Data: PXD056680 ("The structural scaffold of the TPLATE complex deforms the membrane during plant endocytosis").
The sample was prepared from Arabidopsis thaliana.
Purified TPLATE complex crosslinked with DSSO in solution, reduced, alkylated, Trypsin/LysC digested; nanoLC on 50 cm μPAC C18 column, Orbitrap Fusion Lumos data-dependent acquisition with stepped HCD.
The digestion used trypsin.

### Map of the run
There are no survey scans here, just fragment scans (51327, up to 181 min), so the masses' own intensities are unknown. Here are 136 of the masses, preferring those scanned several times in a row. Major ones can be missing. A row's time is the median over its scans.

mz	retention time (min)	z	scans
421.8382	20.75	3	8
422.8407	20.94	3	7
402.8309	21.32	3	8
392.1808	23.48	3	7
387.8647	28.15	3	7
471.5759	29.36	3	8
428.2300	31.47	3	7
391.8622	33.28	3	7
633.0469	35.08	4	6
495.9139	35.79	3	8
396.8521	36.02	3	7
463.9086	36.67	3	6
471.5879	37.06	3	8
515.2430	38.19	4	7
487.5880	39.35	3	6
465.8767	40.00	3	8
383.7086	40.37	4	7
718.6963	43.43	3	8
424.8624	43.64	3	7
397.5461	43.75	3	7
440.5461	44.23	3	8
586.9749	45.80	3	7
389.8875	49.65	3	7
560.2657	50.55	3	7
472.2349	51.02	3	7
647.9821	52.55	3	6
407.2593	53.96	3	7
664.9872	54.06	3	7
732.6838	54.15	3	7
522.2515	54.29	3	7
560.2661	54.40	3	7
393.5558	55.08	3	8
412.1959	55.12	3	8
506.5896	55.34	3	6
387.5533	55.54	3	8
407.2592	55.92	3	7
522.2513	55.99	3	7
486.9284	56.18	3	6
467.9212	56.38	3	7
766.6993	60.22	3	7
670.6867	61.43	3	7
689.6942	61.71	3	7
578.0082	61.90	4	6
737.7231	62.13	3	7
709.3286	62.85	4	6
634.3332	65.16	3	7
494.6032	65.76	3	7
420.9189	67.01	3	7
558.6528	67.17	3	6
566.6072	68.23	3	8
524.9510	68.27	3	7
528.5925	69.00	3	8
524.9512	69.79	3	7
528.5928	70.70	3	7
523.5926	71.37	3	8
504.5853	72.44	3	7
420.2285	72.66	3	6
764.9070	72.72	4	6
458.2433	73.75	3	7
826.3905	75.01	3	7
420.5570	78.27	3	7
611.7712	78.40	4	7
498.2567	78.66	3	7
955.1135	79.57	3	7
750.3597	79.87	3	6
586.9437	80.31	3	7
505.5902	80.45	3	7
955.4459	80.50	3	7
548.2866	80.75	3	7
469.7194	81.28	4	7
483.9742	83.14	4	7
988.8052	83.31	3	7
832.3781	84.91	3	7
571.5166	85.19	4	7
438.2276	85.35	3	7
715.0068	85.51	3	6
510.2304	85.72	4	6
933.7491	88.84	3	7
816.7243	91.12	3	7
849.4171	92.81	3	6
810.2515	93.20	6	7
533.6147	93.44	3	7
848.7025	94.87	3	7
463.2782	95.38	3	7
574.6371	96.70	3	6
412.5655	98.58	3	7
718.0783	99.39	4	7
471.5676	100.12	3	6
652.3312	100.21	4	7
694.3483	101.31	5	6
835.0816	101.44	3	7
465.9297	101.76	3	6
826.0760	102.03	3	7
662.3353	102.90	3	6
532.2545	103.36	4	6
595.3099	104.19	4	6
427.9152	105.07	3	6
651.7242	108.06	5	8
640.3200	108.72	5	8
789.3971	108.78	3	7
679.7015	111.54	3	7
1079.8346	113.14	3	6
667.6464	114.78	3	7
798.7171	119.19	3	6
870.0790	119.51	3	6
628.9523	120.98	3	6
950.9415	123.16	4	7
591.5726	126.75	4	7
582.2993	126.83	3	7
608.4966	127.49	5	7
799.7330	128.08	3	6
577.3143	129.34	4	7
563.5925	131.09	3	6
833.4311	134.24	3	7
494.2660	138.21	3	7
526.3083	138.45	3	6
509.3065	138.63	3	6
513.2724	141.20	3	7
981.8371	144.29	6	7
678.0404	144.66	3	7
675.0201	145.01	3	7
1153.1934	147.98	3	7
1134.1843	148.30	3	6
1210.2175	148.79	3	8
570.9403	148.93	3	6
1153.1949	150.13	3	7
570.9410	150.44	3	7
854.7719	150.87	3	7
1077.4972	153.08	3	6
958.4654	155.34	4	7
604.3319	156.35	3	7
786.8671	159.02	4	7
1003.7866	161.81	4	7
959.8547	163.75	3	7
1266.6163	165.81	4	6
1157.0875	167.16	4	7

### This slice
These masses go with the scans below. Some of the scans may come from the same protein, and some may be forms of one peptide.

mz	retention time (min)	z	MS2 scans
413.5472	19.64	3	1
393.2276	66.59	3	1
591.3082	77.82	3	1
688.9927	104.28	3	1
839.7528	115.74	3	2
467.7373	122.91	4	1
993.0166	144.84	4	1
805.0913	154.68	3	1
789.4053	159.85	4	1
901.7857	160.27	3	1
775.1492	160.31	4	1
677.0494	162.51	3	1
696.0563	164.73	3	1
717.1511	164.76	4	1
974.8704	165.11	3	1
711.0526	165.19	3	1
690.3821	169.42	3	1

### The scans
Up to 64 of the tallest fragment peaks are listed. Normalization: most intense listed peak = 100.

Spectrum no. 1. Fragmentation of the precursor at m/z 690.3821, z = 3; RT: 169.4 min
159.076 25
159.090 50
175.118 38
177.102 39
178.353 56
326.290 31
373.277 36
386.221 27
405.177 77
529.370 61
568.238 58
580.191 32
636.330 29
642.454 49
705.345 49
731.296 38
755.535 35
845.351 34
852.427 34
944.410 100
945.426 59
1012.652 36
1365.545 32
Annotation: 177.102 a1 | 373.277 y3 | 405.177 b3 | 529.370 y5 | 568.238 b4 | 642.454 y6 | 731.296 b5 | 755.535 y7 | 845.351 b6 | 944.410 b7 | 1012.652 y9
Peptide: (+57.02)-FAEYYNVLEQILGVLIK (confidence 70%)
From: AUGMIN subunit 4 (AUG4, Q8GYM3), if the peptide is right

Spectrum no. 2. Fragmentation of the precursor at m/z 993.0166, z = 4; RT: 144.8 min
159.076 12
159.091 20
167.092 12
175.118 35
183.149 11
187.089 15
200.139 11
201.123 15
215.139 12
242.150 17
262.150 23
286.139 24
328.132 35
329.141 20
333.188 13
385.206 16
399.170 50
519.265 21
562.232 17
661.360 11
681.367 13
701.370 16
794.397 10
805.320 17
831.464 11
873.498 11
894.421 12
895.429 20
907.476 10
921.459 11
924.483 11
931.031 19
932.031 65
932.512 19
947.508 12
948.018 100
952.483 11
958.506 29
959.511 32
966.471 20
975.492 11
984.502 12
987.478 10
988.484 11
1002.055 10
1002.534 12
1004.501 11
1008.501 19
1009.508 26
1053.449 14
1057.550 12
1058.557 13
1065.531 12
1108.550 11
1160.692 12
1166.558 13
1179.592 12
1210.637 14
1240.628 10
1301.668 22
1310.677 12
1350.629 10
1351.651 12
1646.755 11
Annotation: no ion series assigned
Peptide: no confident match

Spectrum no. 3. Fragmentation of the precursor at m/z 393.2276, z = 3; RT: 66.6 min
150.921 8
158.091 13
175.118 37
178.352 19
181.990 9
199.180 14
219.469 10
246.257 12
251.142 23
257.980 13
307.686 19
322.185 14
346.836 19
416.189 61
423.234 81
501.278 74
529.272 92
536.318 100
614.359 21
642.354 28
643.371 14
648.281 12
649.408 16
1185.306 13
Annotation: 158.091 y1-NH3 | 175.118 y1 | 322.185 y2 | 416.189 b4 | 423.234 y3 | 501.278 a5 | 529.272 b5 | 536.318 y4 | 614.359 a6 | 642.354 b6 | 649.408 y5
Peptide: GRDSIILTFR (confidence 99%)
From: Cleavage and polyadenylation specificity factor subunit 1 (CPSF160, Q9FGR0)

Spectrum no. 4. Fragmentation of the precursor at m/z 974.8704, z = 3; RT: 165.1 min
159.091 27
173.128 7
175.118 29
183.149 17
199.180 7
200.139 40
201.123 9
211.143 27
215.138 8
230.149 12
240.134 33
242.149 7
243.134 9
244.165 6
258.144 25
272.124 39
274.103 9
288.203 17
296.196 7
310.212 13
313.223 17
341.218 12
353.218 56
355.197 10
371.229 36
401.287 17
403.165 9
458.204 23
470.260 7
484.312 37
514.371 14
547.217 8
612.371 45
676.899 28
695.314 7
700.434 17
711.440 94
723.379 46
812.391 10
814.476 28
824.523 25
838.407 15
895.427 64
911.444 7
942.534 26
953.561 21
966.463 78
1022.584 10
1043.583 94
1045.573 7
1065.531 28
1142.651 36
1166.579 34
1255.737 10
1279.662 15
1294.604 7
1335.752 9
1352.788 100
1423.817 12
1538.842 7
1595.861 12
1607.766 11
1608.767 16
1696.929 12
Annotation: 173.128 internal VT-CO | 175.118 y1 | 183.149 internal PL-CO | 201.123 internal VT | 211.143 internal PL | 215.138 internal TL | 230.149 a2 | 240.134 b2-H2O | 242.149 internal LQ | 243.134 internal LE | 258.144 b2 | 274.103 internal TGD | 288.203 y2 | 310.212 internal PLV | 341.218 internal LQV | 353.218 b3-H2O | 371.229 b3 | 401.287 y3 | 403.165 internal LEC(+57.02) | 470.260 internal QVLE | 484.312 b4 | 514.371 y4 | 612.371 b5 | 676.899 y12++ | 700.434 y6 | 711.440 b6 | 814.476 y7 | 824.523 b7 | 942.534 y8 | 953.561 b8 | 1043.583 y9 | 1142.651 y10 | 1255.737 y11 | 1335.752 y12-NH3 | 1352.788 y12 | 1423.817 y13 | 1538.842 y14 | 1595.861 y15 | 1696.929 y16
Peptide: (+57.02)-VTLLQVLEC(+57.02)ITGDAPLVTQNGEIIIR (confidence 75%)
From: Serine/threonine-protein kinase RUNKEL (RUK, F4JY37), if the peptide is right

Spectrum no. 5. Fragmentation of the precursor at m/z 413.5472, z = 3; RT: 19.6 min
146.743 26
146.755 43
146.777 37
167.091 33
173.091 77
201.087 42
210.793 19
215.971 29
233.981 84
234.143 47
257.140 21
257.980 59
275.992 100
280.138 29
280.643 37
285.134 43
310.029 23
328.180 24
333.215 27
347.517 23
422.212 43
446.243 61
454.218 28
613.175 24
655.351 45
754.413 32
Annotation: 173.091 a2 | 201.087 b2 | 234.143 y2 | 328.180 y6++ | 333.215 y3 | 422.212 internal VGAH(+57.02) | 446.243 y8++ | 655.351 y6 | 754.413 y7
Peptide: AEFHVGAH(+57.02)VSK (confidence 70%)
From: Cleavage and polyadenylation specificity factor subunit 1 (CPSF160, Q9FGR0), if the peptide is right

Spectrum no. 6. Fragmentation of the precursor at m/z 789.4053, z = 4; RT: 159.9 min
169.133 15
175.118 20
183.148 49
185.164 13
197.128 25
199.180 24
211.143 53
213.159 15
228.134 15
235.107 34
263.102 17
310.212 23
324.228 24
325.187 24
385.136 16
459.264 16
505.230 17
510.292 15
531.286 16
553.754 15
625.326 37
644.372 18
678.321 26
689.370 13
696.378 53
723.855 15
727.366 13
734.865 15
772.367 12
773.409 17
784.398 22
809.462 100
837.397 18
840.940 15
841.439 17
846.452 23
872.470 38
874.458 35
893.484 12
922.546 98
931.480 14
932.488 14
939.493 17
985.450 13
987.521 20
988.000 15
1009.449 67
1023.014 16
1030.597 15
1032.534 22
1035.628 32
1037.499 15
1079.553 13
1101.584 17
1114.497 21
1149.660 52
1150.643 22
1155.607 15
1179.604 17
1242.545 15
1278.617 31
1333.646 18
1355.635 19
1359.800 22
Annotation: 175.118 y1 | 235.107 a2 | 263.102 b2 | 678.321 y11++ | 727.366 y6 | 734.865 y12++ | 784.398 y13++ | 840.940 y14++ | 841.439 y14++ M+1 | 985.450 y8 | 1114.497 y9 | 1242.545 y10 | 1278.617 b10 | 1355.635 y11
Peptide: DFVFLH(+57.02)GYIEPVIVILQEEEHTWAGR (confidence 30%); else DFVFLHGYIE(+57.02)PVIVILQEEEHTWAGR (confidence 5%)
Same sequence; the site is what is uncertain.
From: Cleavage and polyadenylation specificity factor subunit 1 (CPSF160, Q9FGR0), if the peptide is right

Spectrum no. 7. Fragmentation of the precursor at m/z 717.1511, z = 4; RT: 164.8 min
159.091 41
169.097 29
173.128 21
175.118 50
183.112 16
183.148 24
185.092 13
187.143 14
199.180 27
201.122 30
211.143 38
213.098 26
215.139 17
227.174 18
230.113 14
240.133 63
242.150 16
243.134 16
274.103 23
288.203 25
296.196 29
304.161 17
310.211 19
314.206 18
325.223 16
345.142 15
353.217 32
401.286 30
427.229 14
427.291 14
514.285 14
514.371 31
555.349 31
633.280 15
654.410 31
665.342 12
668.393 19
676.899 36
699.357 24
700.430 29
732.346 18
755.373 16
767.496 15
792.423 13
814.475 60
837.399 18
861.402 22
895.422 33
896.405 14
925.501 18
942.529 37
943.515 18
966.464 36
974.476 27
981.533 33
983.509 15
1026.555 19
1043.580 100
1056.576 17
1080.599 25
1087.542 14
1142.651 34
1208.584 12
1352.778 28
Annotation: 169.097 internal AP | 173.128 a2 | 175.118 y1 | 183.112 b2-H2O | 183.148 internal PL-CO | 187.143 internal TL-CO | 199.180 internal LL-CO | 201.122 b2 | 211.143 internal PL | 215.139 internal TL | 227.174 internal LL | 230.113 internal TQ | 242.150 internal LQ | 243.134 internal LE | 274.103 internal TGD | 288.203 y2 | 296.196 b3-H2O | 310.211 internal PLV | 314.206 b3 | 345.142 internal TGDA | 401.286 y3 | 427.291 b4 | 514.371 y4 | 555.349 b5 | 654.410 b6 | 668.393 y12-NH3++ | 676.899 y12++ | 700.430 y6 | 767.496 b7 | 814.475 y7 | 925.501 y8-NH3 | 942.529 y8 | 1026.555 y9-NH3 | 1043.580 y9 | 1056.576 b9 | 1142.651 y10 | 1352.778 y12
Peptide: VTLLQVLEC(+57.02)ITGDAPLVTQNGEIIIR (confidence 99%)
From: Serine/threonine-protein kinase RUNKEL (RUK, F4JY37)

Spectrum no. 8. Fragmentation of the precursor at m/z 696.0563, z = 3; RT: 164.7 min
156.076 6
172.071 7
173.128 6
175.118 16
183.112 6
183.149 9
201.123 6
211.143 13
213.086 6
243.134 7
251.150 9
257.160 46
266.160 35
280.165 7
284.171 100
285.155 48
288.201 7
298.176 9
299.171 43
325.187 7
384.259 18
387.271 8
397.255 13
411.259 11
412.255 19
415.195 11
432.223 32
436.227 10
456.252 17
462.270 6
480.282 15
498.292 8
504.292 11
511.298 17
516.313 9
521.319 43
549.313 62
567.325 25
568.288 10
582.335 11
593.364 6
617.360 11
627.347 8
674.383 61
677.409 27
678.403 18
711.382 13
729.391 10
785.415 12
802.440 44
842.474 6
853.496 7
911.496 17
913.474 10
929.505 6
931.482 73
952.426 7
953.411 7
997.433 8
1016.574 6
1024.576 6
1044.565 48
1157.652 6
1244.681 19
Annotation: 172.071 b1 | 173.128 internal SL-CO | 175.118 y1 | 183.112 internal SL-H2O | 201.123 internal SL | 243.134 internal IE | 257.160 a2 | 280.165 internal PSL-H2O | 285.155 b2 | 288.201 y2 | 298.176 internal PSL | 387.271 y3 | 411.259 internal PSLL | 415.195 b3-NH3 | 432.223 b3 | 498.292 internal PSLLS | 516.313 y4 | 617.360 y5 | 674.383 y6 | 711.382 b6-H2O | 729.391 b6 | 785.415 y7-NH3 | 802.440 y7 | 842.474 b7 | 911.496 b8-H2O | 913.474 y8-H2O | 929.505 b8 | 931.482 y8 | 1024.576 b9-H2O | 1044.565 y9 | 1157.652 y10 | 1244.681 y11
Peptide: (+57.02)-NLFPSLLSIIEQGTEVLR (confidence 85%)
From: Serine/threonine-protein kinase RUNKEL (RUK, F4JY37)

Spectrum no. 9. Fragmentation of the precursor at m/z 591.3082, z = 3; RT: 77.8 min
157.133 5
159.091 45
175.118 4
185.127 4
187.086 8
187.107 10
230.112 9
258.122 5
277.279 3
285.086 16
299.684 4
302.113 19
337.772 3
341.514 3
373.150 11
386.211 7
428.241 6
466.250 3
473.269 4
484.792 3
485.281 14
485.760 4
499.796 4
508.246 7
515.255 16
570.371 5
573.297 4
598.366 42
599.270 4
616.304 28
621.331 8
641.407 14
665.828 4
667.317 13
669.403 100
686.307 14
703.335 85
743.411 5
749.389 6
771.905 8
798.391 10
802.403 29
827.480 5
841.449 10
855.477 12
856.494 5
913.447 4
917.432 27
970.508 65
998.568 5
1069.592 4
Annotation: no ion series assigned
Peptide: unknown

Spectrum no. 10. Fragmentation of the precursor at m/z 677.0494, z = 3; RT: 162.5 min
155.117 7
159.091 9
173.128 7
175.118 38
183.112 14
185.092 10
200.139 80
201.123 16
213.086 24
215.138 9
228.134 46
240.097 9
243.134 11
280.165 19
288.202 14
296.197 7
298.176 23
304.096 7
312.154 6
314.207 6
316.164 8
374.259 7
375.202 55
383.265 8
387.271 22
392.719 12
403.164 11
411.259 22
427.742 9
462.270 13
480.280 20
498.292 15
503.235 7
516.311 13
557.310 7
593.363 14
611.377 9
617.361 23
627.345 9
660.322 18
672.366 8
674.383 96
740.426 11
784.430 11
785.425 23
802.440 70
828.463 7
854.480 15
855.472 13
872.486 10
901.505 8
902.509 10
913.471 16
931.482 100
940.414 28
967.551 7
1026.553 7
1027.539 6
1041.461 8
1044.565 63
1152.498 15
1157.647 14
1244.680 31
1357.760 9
Compared with scan 8, the neutral mass is about 57.02 Da lighter. The peaks in common include that scan's y4, y5, y6, y7, y8, y9, y10 and y11. Moved by the same mass: that scan's b2 to 228.134, b3 to 375.202, b6 to 672.366, b8 to 872.486.
Annotation: 173.128 internal SL-CO | 175.118 y1 | 183.112 internal SL-H2O | 185.092 internal PS | 200.139 a2 | 201.123 internal SL | 215.138 internal IE-CO | 228.134 b2 | 243.134 internal IE | 280.165 internal PSL-H2O | 288.202 y2 | 296.197 internal SLL-H2O | 298.176 internal PSL | 314.207 internal SLL | 375.202 b3 | 387.271 y3 | 392.719 y7-H2O++ | 411.259 internal PSLL | 498.292 internal PSLLS | 516.311 y4 | 611.377 internal PSLLSI | 617.361 y5 | 672.366 b6 | 674.383 y6 | 784.430 y7-H2O | 802.440 y7 | 854.480 b8-H2O | 872.486 b8 | 901.505 y16++ | 913.471 y8-H2O | 931.482 y8 | 967.551 b9-H2O | 1026.553 y9-H2O | 1027.539 y9-NH3 | 1044.565 y9 | 1157.647 y10 | 1244.680 y11 | 1357.760 y12
Peptide: NLFPSLLSIIEQGTEVLR (confidence 99%)
From: Serine/threonine-protein kinase RUNKEL (RUK, F4JY37)

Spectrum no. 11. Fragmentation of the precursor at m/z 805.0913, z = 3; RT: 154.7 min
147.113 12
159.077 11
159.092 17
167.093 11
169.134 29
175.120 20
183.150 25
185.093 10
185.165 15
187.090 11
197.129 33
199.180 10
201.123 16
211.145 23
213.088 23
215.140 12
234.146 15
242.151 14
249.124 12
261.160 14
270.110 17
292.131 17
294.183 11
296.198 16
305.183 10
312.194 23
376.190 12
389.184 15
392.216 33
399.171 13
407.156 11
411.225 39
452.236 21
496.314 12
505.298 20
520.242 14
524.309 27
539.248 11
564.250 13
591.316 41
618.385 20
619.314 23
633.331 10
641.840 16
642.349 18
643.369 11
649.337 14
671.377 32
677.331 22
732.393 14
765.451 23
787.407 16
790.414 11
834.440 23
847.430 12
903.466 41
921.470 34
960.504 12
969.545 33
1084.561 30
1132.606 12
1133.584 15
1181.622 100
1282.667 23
Annotation: 147.113 y1 | 159.077 internal SA | 169.134 a2 | 183.150 internal PI-CO | 185.093 internal SP | 197.129 b2 | 201.123 internal IS | 211.145 internal PI | 213.088 internal PD | 215.140 internal IT | 234.146 y2 | 261.160 internal LF | 270.110 internal PDG | 294.183 internal PIT-H2O | 296.198 b3 | 305.183 y3 | 312.194 internal PIT | 376.190 internal DLF | 392.216 y4 | 411.225 b4 | 496.314 a5 | 505.298 y5 | 524.309 b5 | 539.248 internal DLFY | 564.250 internal PDGFF | 591.316 y11++ | 618.385 y6 | 633.331 y12-NH3++ | 641.840 y12++ | 671.377 b6 | 677.331 internal PDGFFL | 765.451 y7 | 834.440 b7 | 903.466 b8-H2O | 921.470 b8 | 969.545 y9 | 1084.561 y10 | 1181.622 y11 | 1282.667 y12
Peptide: PVVDLFYSPITPDGFFLISASK (confidence 99%)
From: Serine-threonine kinase receptor-associated protein (At1g52730, Q9SSS7)

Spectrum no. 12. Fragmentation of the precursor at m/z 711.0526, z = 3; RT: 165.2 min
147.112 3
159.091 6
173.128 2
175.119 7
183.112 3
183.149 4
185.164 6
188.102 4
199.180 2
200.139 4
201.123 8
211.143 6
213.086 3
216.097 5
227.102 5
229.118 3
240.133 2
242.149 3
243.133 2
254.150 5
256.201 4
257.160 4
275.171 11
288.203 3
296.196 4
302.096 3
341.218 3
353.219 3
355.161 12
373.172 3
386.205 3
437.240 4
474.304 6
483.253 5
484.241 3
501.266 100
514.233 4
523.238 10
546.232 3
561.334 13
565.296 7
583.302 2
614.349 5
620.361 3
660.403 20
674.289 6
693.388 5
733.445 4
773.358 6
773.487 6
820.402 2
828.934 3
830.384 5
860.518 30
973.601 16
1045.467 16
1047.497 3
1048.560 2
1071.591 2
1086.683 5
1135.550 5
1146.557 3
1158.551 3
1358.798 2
Annotation: 159.091 immonium W | 175.119 y1 | 188.102 a2 | 216.097 b2 | 288.203 y2 | 386.205 internal SNAL | 474.304 y4 | 546.232 b5 | 561.334 y5 | 660.403 y6 | 674.289 b6 | 773.358 b7 | 773.487 y7 | 860.518 y8 | 973.601 y9 | 1045.467 b10 | 1086.683 y10 | 1158.551 b11 | 1358.798 y13
Peptide: (+57.02)-SASGWQVSNALISLVSSVLR (confidence 70%)
From: Serine/threonine-protein kinase RUNKEL (RUK, F4JY37), if the peptide is right

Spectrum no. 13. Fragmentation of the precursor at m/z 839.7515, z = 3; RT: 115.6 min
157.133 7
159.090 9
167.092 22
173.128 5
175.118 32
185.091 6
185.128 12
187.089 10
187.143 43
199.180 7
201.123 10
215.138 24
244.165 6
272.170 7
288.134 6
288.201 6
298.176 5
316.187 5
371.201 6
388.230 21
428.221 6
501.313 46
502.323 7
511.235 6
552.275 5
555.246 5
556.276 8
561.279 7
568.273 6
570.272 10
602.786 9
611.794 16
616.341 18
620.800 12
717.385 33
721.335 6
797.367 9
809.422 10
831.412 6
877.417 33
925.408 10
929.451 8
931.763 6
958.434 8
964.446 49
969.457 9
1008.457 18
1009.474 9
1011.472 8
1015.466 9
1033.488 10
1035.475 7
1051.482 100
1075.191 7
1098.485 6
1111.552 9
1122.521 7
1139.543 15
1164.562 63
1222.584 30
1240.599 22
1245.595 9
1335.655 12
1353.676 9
Annotation: 159.090 immonium W | 173.128 internal LS-CO | 175.118 y1 | 187.143 a2 | 201.123 internal LS | 215.138 b2 | 288.134 internal TW | 298.176 b3-H2O | 316.187 b3 | 371.201 y4-NH3 | 388.230 y4 | 501.313 y5 | 561.279 b9-H2O++ | 570.272 b9++ | 611.794 b10-H2O++ | 616.341 y6 | 620.800 b10++ | 717.385 y7 | 809.422 b6 | 877.417 y8 | 964.446 y9 | 1011.472 b8 | 1051.482 y10 | 1111.552 a9 | 1122.521 b20++ | 1139.543 b9 | 1164.562 y11 | 1222.584 b10-H2O | 1240.599 b10 | 1335.655 b11-H2O | 1353.676 b11
Peptide: TLTWLH(+57.02)SDQTILSSC(+57.02)TDIGGVR (confidence 70%)
From: Serine-threonine kinase receptor-associated protein (At1g52730, Q9SSS7), if the peptide is right

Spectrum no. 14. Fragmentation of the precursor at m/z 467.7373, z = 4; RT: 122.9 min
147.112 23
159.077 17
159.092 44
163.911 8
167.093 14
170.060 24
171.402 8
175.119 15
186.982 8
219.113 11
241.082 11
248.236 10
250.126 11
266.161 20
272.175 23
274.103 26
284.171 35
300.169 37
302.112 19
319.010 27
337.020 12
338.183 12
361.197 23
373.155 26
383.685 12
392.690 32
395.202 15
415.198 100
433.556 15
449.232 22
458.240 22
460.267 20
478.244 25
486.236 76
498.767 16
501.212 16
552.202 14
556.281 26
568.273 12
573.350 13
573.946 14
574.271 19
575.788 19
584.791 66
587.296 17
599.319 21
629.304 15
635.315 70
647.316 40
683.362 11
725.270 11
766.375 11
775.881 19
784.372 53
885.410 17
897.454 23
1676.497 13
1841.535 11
Annotation: 147.112 y1 | 159.077 internal TG | 159.092 immonium W | 266.161 y2-H2O | 272.175 a2 | 274.103 internal TGD | 284.171 y2 | 300.169 b2 | 302.112 internal WD | 338.183 internal LHS | 383.685 y6-H2O++ | 392.690 y6++ | 395.202 y3-H2O | 415.198 b3 | 449.232 y7++ | 458.240 a4 | 486.236 b4 | 498.767 y8++ | 501.212 internal HSFE | 556.281 y9++ | 575.788 y10-H2O++ | 584.791 y10++ | 599.319 b5 | 629.304 y5-H2O | 635.315 y11++ | 647.316 y5 | 775.881 y14-H2O++ | 784.372 y6 | 897.454 y7
Peptide: LWDALTGDVLHSFEHK (confidence 99%)
From: Serine-threonine kinase receptor-associated protein (At1g52730, Q9SSS7)

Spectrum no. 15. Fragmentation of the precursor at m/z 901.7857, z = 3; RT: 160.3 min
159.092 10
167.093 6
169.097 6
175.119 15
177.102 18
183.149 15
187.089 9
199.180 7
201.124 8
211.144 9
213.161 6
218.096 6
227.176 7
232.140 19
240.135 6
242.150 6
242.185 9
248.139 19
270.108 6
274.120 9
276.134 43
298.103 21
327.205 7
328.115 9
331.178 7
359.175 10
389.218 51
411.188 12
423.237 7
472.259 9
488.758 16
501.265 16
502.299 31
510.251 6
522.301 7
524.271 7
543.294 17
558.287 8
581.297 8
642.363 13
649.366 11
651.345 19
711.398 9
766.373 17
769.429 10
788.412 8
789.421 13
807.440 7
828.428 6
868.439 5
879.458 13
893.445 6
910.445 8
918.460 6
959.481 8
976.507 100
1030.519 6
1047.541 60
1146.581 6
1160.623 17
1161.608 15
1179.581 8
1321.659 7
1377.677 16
Annotation: 169.097 internal AP | 175.119 y1 | 177.102 a1 | 183.149 internal PL-CO | 199.180 internal LL-CO | 201.124 internal VT | 211.144 internal PL | 227.176 internal LL | 248.139 a2 | 274.120 internal C(+57.02)I | 276.134 b2 | 389.218 b3 | 423.237 y3 | 488.758 y8++ | 502.299 b4 | 522.301 y4 | 524.271 y9++ | 649.366 b5 | 651.345 y5 | 766.373 y6 | 789.421 b7-H2O | 807.440 b7 | 879.458 y7 | 959.481 y8-NH3 | 976.507 y8 | 1030.519 y9-NH3 | 1047.541 y9 | 1160.623 y10 | 1161.608 b11-H2O | 1377.677 y12
Peptide: (+57.02)-FALLFGTLDGSFGC(+57.02)IAPLDEVTFR (confidence 75%)
From: Cleavage and polyadenylation specificity factor subunit 1 (CPSF160, Q9FGR0), if the peptide is right

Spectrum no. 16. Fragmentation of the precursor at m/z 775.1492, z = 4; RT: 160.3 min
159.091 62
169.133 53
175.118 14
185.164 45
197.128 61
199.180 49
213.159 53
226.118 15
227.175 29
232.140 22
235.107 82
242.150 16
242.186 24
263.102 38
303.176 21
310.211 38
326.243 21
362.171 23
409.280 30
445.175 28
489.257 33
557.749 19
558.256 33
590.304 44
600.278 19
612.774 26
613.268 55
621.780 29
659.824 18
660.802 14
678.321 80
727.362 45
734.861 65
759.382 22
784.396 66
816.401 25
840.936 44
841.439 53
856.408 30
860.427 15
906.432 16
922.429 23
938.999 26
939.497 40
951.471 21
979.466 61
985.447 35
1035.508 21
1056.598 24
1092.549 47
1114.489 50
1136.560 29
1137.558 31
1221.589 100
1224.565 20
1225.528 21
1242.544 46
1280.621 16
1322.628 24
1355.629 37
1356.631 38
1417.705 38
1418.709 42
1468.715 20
Annotation: 159.091 immonium W | 169.133 internal PV-CO | 175.118 y1 | 185.164 internal VI-CO | 197.128 internal PV | 199.180 internal IL-CO | 213.159 internal VI | 227.175 internal IL | 232.140 y2 | 235.107 a2 | 242.150 internal LQ | 263.102 b2 | 303.176 y3 | 310.211 internal PVI | 326.243 internal IVI | 362.171 b3 | 409.280 internal PVIV | 489.257 y4 | 557.749 y9++ | 590.304 y5 | 612.774 y10-H2O++ | 613.268 y10-NH3++ | 621.780 y10++ | 659.824 b11++ | 678.321 y11++ | 727.362 y6 | 734.861 y12++ | 759.382 b6 | 784.396 y13++ | 816.401 b7 | 840.936 y14++ | 841.439 y14++ M+1 | 856.408 y7 | 938.999 y16++ | 939.497 y16++ M+1 | 951.471 a8 | 979.466 b8 | 985.447 y8 | 1092.549 b9 | 1114.489 y9 | 1221.589 b10 | 1225.528 y10-NH3 | 1242.544 y10 | 1355.629 y11 | 1356.631 y11 M+1 | 1417.705 b12 | 1418.709 b12 M+1 | 1468.715 y12
Peptide: DFVFLHGYIEPVIVILQEEEHTWAGR (confidence 99%)
From: Cleavage and polyadenylation specificity factor subunit 1 (CPSF160, Q9FGR0)

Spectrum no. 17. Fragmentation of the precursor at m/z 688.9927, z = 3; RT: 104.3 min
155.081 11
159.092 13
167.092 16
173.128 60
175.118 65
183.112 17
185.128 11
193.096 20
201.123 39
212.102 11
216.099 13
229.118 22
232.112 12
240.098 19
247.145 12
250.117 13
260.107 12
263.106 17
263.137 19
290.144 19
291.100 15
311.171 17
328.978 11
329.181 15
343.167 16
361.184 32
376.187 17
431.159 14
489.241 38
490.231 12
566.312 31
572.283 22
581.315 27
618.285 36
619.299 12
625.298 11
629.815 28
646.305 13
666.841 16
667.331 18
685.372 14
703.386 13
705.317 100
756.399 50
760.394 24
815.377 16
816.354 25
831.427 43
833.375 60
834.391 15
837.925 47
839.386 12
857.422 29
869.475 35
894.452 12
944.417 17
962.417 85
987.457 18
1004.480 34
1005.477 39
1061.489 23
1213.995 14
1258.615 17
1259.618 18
Annotation: 159.092 immonium W | 173.128 a2 | 175.118 y1 | 183.112 b2-H2O | 201.123 b2 | 216.099 internal QS | 229.118 internal LD | 247.145 internal FV | 290.144 y2 | 311.171 b3-H2O | 329.181 b3 | 343.167 y3-H2O | 361.184 y3 | 376.187 internal LDF | 489.241 y4 | 490.231 internal NLDF | 618.285 y5 | 705.317 y6 | 815.377 y7-H2O | 816.354 y7-NH3 | 833.375 y7 | 857.422 b7 | 944.417 y8-H2O | 962.417 y8 | 987.457 b8-NH3 | 1004.480 b8 | 1005.477 b8 M+1 | 1061.489 y9
Peptide: VTQWNLDFVEQSEQADR (confidence 99%)
From: Phospho-2-dehydro-3-deoxyheptonate aldolase 1, chloroplastic (DHS1, P29976)

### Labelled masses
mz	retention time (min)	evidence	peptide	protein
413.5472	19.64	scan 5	AEFHVGAH(+57.02)VSK (uncertain)	CPSF160, if the peptide is right
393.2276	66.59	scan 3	GRDSIILTFR	CPSF160
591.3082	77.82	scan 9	unknown	-
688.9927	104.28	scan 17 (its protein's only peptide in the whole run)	VTQWNLDFVEQSEQADR	DHS1 (rests on one peptide)
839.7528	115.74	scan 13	TLTWLH(+57.02)SDQTILSSC(+57.02)TDIGGVR (uncertain)	Serine-threonine kinase receptor-associated protein (Q9SSS7), if the peptide is right
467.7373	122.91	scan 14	LWDALTGDVLHSFEHK	Serine-threonine kinase receptor-associated protein (Q9SSS7)
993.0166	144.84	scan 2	unknown	-
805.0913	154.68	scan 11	PVVDLFYSPITPDGFFLISASK	Serine-threonine kinase receptor-associated protein (Q9SSS7)
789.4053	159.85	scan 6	DFVFLH(+57.02)GYIEPVIVILQEEEHTWAGR (only a guess)	CPSF160, if the peptide is right
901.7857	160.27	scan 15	(+57.02)-FALLFGTLDGSFGC(+57.02)IAPLDEVTFR (uncertain)	CPSF160, if the peptide is right
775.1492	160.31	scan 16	DFVFLHGYIEPVIVILQEEEHTWAGR	CPSF160
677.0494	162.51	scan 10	NLFPSLLSIIEQGTEVLR	RUK
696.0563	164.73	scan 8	(+57.02)-NLFPSLLSIIEQGTEVLR	RUK
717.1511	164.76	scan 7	VTLLQVLEC(+57.02)ITGDAPLVTQNGEIIIR	RUK
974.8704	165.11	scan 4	(+57.02)-VTLLQVLEC(+57.02)ITGDAPLVTQNGEIIIR (uncertain)	RUK, if the peptide is right
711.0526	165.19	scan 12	(+57.02)-SASGWQVSNALISLVSSVLR (uncertain)	RUK, if the peptide is right
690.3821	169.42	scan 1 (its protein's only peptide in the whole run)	(+57.02)-FAEYYNVLEQILGVLIK (uncertain)	AUG4, if the peptide is right (rests on one peptide)

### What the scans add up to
- Scans 3 and 16: 2 peptides of Cleavage and polyadenylation specificity factor subunit 1 (CPSF160, Q9FGR0). These scans cover residues 132-141 and 251-276 of its 1442 residues. Scans 5, 6 and 15 may belong here too.
- Scans 7, 8 and 10: 2 peptides of Serine/threonine-protein kinase RUNKEL (RUK, F4JY37). These scans cover residues 839-856 and 996-1021 of its 1366 residues. Scans 4 and 12 may belong here too.
- Scans 11 and 14: 2 peptides of Serine-threonine kinase receptor-associated protein (At1g52730, Q9SSS7). These scans cover residues 18-39 and 87-102 of its 343 residues. Scan 13 may belong here too.